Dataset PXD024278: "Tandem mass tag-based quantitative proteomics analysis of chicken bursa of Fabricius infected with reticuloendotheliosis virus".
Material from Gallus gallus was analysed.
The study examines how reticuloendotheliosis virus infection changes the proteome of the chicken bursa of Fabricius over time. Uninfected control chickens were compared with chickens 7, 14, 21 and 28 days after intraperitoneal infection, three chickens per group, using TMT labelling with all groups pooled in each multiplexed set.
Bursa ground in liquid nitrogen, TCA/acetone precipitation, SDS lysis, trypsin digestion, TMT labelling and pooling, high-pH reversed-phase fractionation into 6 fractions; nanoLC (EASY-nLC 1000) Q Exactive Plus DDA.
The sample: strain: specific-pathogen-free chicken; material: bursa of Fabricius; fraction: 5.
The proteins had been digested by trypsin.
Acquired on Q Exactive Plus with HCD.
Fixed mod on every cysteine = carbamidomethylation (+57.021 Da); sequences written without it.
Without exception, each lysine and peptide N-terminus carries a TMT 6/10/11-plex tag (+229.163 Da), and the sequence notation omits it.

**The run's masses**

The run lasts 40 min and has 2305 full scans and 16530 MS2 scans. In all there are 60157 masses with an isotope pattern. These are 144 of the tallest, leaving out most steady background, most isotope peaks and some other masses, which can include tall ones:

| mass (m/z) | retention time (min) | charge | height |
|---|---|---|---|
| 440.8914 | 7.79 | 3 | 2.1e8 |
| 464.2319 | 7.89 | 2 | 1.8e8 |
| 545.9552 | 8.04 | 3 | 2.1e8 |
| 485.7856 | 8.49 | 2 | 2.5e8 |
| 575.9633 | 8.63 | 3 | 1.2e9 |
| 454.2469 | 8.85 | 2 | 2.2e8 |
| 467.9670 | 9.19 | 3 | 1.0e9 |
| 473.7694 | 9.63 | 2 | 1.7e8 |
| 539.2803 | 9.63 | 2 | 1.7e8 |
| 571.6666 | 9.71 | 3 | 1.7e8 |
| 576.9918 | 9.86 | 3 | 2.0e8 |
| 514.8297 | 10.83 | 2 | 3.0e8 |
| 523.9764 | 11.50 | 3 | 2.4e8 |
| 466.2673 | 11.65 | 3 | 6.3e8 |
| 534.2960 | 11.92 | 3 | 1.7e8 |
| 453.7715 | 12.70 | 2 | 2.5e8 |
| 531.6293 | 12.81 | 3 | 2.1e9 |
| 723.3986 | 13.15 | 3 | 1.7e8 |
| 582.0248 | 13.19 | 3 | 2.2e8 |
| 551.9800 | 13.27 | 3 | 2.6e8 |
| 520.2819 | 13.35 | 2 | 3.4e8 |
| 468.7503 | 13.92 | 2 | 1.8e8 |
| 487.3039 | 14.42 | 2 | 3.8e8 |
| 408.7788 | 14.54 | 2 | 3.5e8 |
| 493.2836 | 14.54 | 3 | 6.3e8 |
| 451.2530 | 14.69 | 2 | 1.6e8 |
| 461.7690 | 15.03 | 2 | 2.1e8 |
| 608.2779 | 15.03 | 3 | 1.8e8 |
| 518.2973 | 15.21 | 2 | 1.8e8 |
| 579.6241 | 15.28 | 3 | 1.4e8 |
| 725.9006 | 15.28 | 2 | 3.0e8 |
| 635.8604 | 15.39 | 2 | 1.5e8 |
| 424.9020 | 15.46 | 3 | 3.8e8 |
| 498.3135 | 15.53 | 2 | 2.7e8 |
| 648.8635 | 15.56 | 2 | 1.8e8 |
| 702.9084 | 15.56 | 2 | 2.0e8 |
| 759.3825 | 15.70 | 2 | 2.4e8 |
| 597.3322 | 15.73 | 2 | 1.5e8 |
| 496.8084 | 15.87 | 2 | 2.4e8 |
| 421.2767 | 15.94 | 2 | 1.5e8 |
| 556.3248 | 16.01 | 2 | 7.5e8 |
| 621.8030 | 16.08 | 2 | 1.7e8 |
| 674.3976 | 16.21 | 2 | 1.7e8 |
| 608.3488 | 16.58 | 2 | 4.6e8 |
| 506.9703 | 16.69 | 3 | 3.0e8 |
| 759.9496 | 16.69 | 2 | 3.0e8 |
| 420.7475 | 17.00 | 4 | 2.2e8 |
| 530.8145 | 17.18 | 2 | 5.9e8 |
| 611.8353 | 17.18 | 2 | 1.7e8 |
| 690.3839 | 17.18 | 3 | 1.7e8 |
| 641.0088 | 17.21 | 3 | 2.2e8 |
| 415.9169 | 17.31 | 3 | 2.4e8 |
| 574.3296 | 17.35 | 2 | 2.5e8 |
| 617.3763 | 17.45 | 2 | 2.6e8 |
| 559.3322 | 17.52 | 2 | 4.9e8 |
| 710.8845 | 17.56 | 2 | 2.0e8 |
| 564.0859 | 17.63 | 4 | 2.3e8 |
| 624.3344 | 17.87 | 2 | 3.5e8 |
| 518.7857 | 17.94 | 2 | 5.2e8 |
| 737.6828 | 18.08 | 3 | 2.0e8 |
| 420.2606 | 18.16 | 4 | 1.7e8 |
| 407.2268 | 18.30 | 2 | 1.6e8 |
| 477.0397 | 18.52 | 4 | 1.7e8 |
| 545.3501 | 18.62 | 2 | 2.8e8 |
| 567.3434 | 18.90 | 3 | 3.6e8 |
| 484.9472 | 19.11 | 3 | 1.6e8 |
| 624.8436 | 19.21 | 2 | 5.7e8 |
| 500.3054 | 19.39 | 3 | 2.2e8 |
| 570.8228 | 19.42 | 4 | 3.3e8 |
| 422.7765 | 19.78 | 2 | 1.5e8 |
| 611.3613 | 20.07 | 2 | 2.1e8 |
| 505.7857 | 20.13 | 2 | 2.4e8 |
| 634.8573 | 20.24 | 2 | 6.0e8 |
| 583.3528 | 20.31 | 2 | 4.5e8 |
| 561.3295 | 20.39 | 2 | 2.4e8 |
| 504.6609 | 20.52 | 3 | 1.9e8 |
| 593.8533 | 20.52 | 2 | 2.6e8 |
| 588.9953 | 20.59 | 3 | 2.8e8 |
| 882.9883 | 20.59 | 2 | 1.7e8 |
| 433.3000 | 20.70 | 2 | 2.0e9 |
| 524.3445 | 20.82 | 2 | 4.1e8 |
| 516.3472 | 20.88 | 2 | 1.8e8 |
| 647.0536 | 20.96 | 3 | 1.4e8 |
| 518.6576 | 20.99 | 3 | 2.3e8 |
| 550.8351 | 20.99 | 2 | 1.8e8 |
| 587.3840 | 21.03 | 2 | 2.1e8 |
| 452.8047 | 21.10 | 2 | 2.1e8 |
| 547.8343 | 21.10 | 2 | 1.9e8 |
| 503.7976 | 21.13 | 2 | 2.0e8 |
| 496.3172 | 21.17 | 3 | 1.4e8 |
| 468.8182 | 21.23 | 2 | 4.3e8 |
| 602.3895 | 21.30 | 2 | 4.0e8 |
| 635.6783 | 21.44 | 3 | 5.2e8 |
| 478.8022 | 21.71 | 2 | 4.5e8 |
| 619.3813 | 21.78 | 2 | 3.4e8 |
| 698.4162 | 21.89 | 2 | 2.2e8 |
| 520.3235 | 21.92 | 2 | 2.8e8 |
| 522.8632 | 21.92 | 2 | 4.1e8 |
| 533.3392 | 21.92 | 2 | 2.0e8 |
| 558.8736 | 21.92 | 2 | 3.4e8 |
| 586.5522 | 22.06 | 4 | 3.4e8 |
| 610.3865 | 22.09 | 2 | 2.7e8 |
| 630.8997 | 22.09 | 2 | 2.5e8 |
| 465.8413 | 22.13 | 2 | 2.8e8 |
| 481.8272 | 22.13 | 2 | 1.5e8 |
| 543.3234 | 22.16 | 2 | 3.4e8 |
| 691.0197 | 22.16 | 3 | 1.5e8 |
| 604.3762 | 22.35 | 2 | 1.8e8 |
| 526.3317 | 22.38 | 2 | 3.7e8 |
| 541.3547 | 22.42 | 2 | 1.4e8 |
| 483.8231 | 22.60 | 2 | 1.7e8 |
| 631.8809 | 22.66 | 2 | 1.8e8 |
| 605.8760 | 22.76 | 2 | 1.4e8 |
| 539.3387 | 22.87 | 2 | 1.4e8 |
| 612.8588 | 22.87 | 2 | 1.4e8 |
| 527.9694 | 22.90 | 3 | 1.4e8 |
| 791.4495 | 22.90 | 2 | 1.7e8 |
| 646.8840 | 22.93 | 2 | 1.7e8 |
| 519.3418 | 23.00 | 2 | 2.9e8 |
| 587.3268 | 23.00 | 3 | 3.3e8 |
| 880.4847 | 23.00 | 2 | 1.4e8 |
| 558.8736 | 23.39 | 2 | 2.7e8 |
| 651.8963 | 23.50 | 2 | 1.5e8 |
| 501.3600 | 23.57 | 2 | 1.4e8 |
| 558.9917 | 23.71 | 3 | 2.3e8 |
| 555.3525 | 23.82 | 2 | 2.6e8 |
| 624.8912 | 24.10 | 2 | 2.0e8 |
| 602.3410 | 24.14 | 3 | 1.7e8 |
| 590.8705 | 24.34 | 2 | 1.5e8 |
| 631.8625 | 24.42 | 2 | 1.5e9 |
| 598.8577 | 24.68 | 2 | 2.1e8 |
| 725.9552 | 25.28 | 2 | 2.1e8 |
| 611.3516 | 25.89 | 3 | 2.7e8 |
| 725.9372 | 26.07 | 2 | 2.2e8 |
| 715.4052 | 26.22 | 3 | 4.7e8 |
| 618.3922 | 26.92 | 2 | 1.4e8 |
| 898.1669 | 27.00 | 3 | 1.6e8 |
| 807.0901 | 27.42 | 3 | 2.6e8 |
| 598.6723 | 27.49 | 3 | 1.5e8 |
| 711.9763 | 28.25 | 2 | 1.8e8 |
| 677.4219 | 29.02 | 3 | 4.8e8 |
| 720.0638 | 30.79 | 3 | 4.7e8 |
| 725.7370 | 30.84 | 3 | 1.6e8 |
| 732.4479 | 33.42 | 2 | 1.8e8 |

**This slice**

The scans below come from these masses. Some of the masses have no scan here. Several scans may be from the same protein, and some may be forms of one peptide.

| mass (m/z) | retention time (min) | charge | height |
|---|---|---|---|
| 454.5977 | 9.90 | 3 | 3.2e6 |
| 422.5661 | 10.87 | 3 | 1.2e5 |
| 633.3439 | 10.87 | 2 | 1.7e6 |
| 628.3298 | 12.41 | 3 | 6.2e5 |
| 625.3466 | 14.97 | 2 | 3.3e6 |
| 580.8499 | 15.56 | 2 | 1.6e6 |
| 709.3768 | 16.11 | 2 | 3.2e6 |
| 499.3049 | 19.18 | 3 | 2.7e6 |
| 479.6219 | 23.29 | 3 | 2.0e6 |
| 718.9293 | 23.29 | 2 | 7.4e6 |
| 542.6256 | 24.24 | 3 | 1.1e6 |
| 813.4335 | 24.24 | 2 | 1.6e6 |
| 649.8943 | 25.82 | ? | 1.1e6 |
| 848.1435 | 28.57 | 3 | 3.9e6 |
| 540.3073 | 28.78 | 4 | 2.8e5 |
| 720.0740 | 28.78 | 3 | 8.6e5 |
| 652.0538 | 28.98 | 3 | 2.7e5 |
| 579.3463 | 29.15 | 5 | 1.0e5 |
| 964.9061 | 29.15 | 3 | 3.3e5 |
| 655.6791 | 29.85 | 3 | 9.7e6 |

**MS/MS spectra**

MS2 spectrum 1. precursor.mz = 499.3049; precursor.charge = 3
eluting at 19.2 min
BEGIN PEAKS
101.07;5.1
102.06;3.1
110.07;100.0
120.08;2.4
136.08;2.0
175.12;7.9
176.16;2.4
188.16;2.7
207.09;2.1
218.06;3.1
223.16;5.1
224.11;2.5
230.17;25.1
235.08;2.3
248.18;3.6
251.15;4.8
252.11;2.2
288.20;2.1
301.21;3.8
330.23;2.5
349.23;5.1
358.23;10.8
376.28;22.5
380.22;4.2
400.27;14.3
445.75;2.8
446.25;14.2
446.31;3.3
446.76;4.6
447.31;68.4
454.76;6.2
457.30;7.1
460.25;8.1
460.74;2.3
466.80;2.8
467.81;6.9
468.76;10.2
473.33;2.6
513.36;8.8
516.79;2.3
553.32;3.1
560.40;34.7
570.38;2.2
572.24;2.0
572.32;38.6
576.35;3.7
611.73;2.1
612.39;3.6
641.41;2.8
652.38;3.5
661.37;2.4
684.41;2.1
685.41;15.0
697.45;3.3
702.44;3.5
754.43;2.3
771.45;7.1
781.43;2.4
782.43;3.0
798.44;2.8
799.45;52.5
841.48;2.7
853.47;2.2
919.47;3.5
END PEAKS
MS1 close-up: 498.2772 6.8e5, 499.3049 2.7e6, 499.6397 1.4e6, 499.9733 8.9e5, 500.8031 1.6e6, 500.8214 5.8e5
Peak labels:
y1 +K 376.28
y2 +A 447.31
y3 +L 560.40
y4 +H 697.45
y4^2+ 349.23
b1 +Q 358.23
b2 +V 457.30
b3 +D 572.32
b4 +L 685.41
b5 +N 799.45
b6^2+ +H 468.76
b5-NH3 782.43
b6-NH3^2+ 460.25
b7-NH3^2+ 516.79
a1 330.23
a5 771.45
internal HL-CO 223.16
internal NH-CO 224.11
internal HL 251.15
internal NH 252.11
imm(Q) 101.07
imm(H) 110.07
tag ion 230.17
Leading candidate: QVDLNHLAK, secure, 99%

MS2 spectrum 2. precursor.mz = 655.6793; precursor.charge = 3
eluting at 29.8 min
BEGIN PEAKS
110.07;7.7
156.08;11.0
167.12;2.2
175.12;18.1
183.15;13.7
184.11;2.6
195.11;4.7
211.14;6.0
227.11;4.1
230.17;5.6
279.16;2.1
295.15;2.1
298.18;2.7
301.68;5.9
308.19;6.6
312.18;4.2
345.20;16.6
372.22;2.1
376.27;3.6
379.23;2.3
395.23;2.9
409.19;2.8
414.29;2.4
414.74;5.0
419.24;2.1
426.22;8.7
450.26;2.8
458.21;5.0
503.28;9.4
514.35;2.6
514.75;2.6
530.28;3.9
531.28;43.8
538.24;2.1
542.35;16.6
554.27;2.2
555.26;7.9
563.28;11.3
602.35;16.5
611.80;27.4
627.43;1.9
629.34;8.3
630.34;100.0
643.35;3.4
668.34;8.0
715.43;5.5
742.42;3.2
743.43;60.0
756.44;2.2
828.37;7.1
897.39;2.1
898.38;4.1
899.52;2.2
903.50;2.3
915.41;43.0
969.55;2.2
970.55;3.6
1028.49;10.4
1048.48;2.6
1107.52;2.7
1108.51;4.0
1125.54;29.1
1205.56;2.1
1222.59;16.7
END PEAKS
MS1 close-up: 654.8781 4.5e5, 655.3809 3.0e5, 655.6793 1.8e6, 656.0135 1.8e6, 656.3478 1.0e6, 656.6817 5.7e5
Peak labels:
y1 +R 175.12
y2 +H 312.18
y3 +N 426.22
y4 +E 555.26
y5 +L 668.34
y6 +C 828.37
y7 +S 915.41
y7^2+ 458.21
y8 +I 1028.49
y8^2+ 514.75
y9 +P 1125.54
y9^2+ 563.28
y10 +P 1222.59
y10^2+ 611.80
b1 +D 345.20
b2 +W 531.28
b3 +V 630.34
b4 +I 743.43
y2-NH3 295.15
y3-NH3 409.19
y4-NH3 538.24
y7-H2O 897.39
y7-NH3 898.38
y9-H2O 1107.52
y9-NH3 1108.51
y9-H2O^2+ 554.27
y10-NH3 1205.56
a2 503.28
a3 602.35
a4 715.43
internal PP-CO 167.12
internal IP-CO 183.15
internal PP 195.11
internal IP 211.14
internal PIS 298.18
internal IPP 308.19
internal PPIS 395.23
imm(H) 110.07
tag ion 230.17
Leading candidate: DWVIPPISCLENHR, secure, 99%

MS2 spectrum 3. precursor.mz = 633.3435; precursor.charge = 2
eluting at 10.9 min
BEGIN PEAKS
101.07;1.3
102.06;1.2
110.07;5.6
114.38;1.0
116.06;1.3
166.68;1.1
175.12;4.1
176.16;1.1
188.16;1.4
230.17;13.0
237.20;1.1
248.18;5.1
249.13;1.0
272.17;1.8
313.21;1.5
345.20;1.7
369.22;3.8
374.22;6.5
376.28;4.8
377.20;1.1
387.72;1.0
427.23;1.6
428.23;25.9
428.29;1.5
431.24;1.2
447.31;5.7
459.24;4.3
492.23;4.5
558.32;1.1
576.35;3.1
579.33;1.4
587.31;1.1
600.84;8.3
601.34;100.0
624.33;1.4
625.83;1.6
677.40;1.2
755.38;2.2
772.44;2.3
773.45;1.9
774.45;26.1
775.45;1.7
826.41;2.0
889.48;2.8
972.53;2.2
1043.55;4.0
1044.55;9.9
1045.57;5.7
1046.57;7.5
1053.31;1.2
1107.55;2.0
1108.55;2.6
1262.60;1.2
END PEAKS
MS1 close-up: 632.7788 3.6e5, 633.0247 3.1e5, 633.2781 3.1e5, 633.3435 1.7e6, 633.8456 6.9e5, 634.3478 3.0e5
Peak labels:
y1 +K 376.28
y2 +A 447.31
y3 +E 576.35
y4 +T 677.40
y5 +P 774.45
y6 +D 889.48
b1 +M[Oxidation] 377.20
b2 +D 492.23
b2-CH4SO 428.23
b5-CH4SO 755.38
b6-CH4SO 826.41
precursor-CH4SO^2+ 601.34
precursor-H2O^2+ 624.33
imm(E) 102.06
tag ion 230.17
Leading candidate: M[Oxidation]DPTEAK, secure, 99%

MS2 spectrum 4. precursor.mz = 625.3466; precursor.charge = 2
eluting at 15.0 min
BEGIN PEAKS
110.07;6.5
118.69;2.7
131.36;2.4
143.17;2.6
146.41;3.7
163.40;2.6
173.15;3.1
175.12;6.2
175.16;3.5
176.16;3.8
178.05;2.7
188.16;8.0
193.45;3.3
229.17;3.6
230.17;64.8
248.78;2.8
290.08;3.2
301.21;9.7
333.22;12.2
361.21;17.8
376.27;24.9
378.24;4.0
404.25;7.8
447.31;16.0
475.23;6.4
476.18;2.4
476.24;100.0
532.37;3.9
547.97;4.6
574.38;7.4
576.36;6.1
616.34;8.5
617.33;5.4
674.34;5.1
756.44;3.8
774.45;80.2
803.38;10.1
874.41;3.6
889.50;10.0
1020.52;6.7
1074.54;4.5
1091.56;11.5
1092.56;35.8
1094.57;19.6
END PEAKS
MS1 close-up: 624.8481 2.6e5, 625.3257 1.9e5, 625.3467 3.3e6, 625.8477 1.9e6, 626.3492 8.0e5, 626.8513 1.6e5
Relative to scan 3, this peptide measures about 15.99 Da lighter. The peaks in common include scan 3's y1, y2, y3 and y5. Shifted by that mass: that scan's b1 to 361.21, b2 to 476.24.
Peak labels:
y1 +K 376.27
y2 +A 447.31
y3 +E 576.36
y5 +PT 774.45
b1 +M 361.21
b2 +D 476.24
b4 +PT 674.34
b5 +E 803.38
b6 +A 874.41
y5-H2O 756.44
a1 333.22
precursor-H2O^2+ 616.34
tag ion 230.17
Leading candidate: MDPTEAK, secure, 98%

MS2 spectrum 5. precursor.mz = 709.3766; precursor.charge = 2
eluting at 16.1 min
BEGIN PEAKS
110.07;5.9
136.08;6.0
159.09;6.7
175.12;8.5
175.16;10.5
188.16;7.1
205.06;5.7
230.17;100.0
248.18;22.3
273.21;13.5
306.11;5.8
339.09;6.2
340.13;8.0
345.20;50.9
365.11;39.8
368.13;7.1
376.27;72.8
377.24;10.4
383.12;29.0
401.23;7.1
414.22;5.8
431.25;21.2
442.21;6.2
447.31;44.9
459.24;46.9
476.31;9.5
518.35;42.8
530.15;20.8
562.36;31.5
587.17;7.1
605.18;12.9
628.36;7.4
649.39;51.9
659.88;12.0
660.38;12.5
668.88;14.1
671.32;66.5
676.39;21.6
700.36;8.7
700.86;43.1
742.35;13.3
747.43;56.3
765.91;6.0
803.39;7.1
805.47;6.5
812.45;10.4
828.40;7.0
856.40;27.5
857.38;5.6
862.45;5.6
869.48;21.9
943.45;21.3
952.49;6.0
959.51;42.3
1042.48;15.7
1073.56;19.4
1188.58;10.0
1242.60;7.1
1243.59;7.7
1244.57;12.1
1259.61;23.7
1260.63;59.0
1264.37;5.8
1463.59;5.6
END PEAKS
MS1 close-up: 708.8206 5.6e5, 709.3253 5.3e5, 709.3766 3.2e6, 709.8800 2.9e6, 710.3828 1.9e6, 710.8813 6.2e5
Peak labels:
y1 +K 376.27
y2 +W 562.36
y3 +N 676.39
y4 +A 747.43
y5 +D 862.45
y6 +P 959.51
y7 +N 1073.56
b1 +D 345.20
b2 +N 459.24
b4 +PD 671.32
b5 +A 742.35
b6 +N 856.40
b7 +W 1042.48
b2-NH3 442.21
a2 431.25
a6 828.40
precursor-H2O^2+ 700.36
precursor-NH3^2+ 700.86
imm(W) 159.09
tag ion 230.17
Leading candidate: DNPDANWK, secure, 99%

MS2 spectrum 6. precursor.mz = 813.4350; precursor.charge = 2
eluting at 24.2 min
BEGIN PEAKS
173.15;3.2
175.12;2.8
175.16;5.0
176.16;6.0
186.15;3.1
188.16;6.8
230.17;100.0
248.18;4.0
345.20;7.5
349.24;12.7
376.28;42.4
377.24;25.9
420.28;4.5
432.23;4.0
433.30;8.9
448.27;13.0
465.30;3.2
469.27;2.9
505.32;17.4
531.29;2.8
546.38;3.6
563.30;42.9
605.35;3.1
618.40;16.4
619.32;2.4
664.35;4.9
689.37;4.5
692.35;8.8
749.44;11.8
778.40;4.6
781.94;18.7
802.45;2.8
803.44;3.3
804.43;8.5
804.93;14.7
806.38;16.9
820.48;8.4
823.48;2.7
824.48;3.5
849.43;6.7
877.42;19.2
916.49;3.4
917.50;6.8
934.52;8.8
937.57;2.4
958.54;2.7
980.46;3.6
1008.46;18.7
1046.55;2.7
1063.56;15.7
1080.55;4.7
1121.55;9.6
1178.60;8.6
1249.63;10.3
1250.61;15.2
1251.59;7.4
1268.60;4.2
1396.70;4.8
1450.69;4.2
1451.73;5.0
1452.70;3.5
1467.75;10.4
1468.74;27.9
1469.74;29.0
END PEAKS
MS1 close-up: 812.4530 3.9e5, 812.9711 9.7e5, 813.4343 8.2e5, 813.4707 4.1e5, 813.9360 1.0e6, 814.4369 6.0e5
Peak labels:
y1 +K 376.28
y2 +E 505.32
y3 +L 618.40
y4 +M 749.44
y5 +A 820.48
y6 +N 934.52
y7 +E 1063.56
y8 +D 1178.60
y9 +A 1249.63
b1 +F 377.24
b2 +A 448.27
b3 +D 563.30
b4 +E 692.35
b5 +N 806.38
b6 +A 877.42
b7 +M 1008.46
b8 +L 1121.55
y5-NH3 803.44
y6-NH3 917.50
y7-NH3 1046.55
a1 349.24
a2 420.28
a4 664.35
a5 778.40
a6 849.43
precursor-H2O^2+ 804.43
precursor-NH3^2+ 804.93
tag ion 230.17
Leading candidate: FADENAMLEK, secure, 99%

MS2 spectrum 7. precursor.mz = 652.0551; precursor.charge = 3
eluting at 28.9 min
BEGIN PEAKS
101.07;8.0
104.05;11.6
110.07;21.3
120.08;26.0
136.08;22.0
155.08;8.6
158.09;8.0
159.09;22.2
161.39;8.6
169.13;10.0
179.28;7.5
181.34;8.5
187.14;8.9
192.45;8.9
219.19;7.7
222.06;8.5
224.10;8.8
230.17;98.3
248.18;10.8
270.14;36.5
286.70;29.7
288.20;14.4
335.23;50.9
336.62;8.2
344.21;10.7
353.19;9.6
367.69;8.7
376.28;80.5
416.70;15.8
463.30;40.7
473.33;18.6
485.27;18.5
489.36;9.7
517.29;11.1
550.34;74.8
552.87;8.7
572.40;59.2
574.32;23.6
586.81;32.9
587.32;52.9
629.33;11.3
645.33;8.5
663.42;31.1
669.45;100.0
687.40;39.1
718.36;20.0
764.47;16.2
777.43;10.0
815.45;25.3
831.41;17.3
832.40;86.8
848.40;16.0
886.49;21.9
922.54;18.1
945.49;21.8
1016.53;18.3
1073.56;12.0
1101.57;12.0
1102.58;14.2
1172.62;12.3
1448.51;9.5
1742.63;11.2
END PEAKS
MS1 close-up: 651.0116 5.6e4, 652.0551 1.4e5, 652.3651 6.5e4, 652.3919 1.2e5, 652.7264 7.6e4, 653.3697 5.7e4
Peak labels:
y1 +K 376.28
y3 +PV 572.40
y3^2+ 286.70
y4 +P 669.45
y4^2+ 335.23
b2 +TW 517.29
b3 +G 574.32
b4 +L 687.40
b5 +Q 815.45
b6 +A 886.49
b8 +TN 1101.57
b9 +A 1172.62
imm(Q) 101.07
imm(W) 159.09
tag ion 230.17
b8 iso1 1102.58
Leading candidate: TWGLQATNALPPVK, secure, 99%

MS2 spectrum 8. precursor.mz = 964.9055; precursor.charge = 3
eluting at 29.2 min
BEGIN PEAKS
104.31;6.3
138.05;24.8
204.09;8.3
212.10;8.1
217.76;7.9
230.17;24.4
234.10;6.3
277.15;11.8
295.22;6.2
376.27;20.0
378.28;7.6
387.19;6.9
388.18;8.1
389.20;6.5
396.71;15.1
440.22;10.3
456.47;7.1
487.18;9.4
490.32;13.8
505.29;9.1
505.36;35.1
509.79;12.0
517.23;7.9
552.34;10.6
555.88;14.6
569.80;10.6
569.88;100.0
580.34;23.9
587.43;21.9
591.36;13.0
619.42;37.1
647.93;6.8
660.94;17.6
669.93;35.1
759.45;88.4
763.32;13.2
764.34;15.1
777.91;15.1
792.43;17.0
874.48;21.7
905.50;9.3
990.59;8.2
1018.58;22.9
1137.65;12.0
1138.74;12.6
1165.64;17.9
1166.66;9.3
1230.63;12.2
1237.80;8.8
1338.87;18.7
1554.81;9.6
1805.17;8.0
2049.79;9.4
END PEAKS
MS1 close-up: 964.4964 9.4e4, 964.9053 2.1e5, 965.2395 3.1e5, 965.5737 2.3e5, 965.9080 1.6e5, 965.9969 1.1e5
Peak labels:
y1 +K 376.27
y2 +N 490.32
y3 +T 591.36
y5 +PA 759.45
y6 +D 874.48
y9 +DQI 1230.63
y13 1554.81
y13^2+ 777.91
b1 +K 587.43
b5^2+ 505.36
b6 +E 1138.74
b6^2+ 569.88
b7 +V 1237.80
b7^2+ 619.42
b8 +T 1338.87
b8^2+ 669.93
b8-H2O^2+ 660.94
internal PGG 212.10
tag ion 230.17
Leading candidate: KPVILEVTPGGIDQIDPATNK, secure, 99%

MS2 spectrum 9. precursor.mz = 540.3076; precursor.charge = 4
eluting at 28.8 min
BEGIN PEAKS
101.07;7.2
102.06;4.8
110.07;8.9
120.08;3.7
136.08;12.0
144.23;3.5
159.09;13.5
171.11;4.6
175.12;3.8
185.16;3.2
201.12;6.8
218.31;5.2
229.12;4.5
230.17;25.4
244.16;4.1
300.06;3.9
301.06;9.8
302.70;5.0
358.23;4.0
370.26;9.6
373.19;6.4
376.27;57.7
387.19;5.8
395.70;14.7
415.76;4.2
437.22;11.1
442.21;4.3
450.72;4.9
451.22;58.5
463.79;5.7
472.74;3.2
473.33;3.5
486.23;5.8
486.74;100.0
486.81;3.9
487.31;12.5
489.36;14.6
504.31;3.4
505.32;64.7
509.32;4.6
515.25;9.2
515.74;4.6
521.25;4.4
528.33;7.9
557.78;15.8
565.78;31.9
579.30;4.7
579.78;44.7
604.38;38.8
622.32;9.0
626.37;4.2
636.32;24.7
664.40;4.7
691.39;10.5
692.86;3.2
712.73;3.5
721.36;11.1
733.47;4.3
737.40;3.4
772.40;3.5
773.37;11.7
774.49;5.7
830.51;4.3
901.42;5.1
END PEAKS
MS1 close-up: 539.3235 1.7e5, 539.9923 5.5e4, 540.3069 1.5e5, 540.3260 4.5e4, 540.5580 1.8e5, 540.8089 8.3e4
Peak labels:
y1 +K 376.27
y2 +E 505.32
y3 +V 604.38
y3^2+ 302.70
y5 +GI 774.49
b4 636.32
b5 +H 773.37
b5^2+ 387.19
b6 +Q 901.42
b6^2+ 451.22
b7^2+ +A 486.74
b8^2+ +W 579.78
b10^2+ +II 692.86
y2-H2O 487.31
y2-H2O^2+ 244.16
b6-H2O^2+ 442.21
internal IG 171.11
internal VE-CO 201.12
internal VE 229.12
imm(Q) 101.07
imm(E) 102.06
imm(H) 110.07
imm(Y) 136.08
imm(W) 159.09
tag ion 230.17
Leading candidate: YGEGHQAWIIGIVEK, secure, 99%

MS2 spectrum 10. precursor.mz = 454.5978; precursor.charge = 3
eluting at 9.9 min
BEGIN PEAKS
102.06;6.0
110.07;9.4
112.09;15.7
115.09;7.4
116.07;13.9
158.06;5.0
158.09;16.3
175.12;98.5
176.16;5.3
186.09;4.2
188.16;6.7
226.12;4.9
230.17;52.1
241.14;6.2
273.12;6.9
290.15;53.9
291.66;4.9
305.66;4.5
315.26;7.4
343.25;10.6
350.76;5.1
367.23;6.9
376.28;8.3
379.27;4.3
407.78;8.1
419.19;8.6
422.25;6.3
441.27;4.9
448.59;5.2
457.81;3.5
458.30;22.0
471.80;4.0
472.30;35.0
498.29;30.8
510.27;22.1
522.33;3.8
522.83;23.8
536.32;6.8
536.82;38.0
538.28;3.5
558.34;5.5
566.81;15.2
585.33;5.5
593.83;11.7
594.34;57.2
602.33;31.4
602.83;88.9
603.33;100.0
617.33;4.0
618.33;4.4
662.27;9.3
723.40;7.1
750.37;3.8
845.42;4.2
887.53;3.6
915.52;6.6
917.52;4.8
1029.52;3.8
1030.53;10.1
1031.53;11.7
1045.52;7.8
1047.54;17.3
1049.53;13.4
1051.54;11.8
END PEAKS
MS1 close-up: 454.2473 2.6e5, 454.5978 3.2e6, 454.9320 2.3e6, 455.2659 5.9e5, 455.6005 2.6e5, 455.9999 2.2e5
Peak labels:
y1 +R 175.12
y2 +D 290.15
y3 +E 419.19
y5 +NE 662.27
y6^2+ +K 510.27
b1 +L 343.25
b2^2+ +K 350.76
b3^2+ +N 407.78
b4^2+ +E 472.30
b5^2+ +E 536.82
b6^2+ +D 594.34
y1-NH3 158.09
y2-NH3 273.12
b6-H2O^2+ 585.33
a1 315.26
precursor-H2O^3+ 448.59
imm(E) 102.06
imm(R-NH3) 112.09
tag ion 230.17
Leading candidate: LKNEEDR, favoured, 70%

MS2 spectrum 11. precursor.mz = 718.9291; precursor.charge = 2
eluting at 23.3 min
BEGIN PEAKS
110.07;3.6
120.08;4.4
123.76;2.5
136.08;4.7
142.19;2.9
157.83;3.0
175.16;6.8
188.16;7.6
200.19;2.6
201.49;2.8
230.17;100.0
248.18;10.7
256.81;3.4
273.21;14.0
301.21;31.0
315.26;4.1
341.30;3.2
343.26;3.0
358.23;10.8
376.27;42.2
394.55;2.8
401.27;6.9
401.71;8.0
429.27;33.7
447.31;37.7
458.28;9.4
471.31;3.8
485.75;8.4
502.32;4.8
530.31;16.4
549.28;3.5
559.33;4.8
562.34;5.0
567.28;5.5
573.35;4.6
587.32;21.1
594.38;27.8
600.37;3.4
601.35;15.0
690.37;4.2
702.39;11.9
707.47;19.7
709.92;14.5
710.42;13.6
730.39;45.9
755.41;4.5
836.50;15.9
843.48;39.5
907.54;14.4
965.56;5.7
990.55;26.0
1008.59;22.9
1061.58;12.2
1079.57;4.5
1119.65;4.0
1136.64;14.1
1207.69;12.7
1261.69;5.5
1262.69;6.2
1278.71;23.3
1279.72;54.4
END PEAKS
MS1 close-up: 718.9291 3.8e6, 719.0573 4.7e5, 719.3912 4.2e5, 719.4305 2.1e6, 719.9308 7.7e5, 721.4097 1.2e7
Peak labels:
y1 +K 376.27
y2 +A 447.31
y3 +F 594.38
y4 +L 707.47
y5 +E 836.50
y6 +A 907.54
y7 +T 1008.59
y8 +Q 1136.64
b1 +A 301.21
b2 +Q 429.27
b3 +T 530.31
b4 +A 601.35
b5 +E 730.39
b6 +L 843.48
b7 +F 990.55
b8 +A 1061.58
a1 273.21
a2 401.27
a3 502.32
a5 702.39
precursor-H2O^2+ 709.92
precursor-NH3^2+ 710.42
imm(F) 120.08
tag ion 230.17
Leading candidate: AQTAELFAK, secure, 99%

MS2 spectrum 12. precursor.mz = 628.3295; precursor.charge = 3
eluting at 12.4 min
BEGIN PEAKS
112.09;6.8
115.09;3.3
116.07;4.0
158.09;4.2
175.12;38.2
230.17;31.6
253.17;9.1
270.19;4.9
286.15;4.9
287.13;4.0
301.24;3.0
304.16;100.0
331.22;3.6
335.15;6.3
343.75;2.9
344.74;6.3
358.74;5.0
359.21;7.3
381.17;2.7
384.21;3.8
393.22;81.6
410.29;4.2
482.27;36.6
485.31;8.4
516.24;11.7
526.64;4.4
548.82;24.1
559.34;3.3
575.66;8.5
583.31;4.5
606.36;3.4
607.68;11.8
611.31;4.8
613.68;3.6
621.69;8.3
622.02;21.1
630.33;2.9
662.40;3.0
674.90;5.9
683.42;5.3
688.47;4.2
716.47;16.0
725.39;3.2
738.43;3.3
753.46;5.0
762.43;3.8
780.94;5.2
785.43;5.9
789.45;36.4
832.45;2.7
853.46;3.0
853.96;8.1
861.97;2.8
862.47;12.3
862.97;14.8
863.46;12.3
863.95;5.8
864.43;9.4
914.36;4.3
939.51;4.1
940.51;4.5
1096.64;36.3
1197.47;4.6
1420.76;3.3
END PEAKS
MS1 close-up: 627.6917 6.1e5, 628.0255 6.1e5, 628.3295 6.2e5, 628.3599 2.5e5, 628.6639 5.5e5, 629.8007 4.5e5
Peak labels:
y1 +R 175.12
y2 +C 335.15
y7 914.36
y10 +PAD 1197.47
b2^2+ +VK 343.75
b5^2+ +PAD 485.31
y1-NH3 158.09
a1 301.24
imm(R-NH3) 112.09
tag ion 230.17
Leading candidate: VKPADEGTYECR, probable, 90%

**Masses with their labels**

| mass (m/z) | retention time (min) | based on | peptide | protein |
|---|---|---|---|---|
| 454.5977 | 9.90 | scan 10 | LKNEEDR (uncertain) | - |
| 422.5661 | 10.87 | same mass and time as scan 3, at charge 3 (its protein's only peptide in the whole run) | M[Oxidation]DPTEAK | CDC37 (rests on one peptide) |
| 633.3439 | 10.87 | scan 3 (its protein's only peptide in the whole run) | M[Oxidation]DPTEAK | CDC37 (rests on one peptide) |
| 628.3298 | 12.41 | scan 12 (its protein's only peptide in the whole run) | VKPADEGTYECR | VSTM2L (rests on one peptide) |
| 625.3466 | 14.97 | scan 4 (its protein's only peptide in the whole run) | MDPTEAK | CDC37 (rests on one peptide) |
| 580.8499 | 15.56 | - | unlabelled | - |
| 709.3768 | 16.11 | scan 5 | DNPDANWK | DNAJC13 |
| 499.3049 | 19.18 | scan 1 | QVDLNHLAK | PRORSD1P |
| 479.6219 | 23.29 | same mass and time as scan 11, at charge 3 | AQTAELFAK | DNAJC13 |
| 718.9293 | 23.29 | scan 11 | AQTAELFAK | DNAJC13 |
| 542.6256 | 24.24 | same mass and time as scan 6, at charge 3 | FADENAMLEK | PRORSD1P |
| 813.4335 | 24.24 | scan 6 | FADENAMLEK | PRORSD1P |
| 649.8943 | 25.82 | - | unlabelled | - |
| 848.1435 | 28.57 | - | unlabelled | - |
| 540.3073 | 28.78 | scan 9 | YGEGHQAWIIGIVEK | SEPHS1 |
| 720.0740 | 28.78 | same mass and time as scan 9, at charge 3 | YGEGHQAWIIGIVEK | SEPHS1 |
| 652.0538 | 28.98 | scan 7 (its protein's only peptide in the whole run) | TWGLQATNALPPVK | COQ6 (rests on one peptide) |
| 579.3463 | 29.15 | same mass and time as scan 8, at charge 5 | KPVILEVTPGGIDQIDPATNK | DNAJC13 |
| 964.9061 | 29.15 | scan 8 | KPVILEVTPGGIDQIDPATNK | DNAJC13 |
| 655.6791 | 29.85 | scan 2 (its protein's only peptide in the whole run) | DWVIPPISCLENHR | CDH1 (rests on one peptide) |

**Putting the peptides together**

- Scans 1 and 6: 2 peptides of PrdX deacylase domain-containing protein 1 (PRORSD1P, A0A8V0YXW9). These scans cover residues 127-135 and 146-155 of its 230 residues.
- Scans 5, 8 and 11: 3 peptides of DnaJ heat shock protein family (Hsp40) member C13 (DNAJC13, A0A8V0ZEQ5). These scans cover residues 143-163, 1890-1898 and 1972-1979 of its 2257 residues.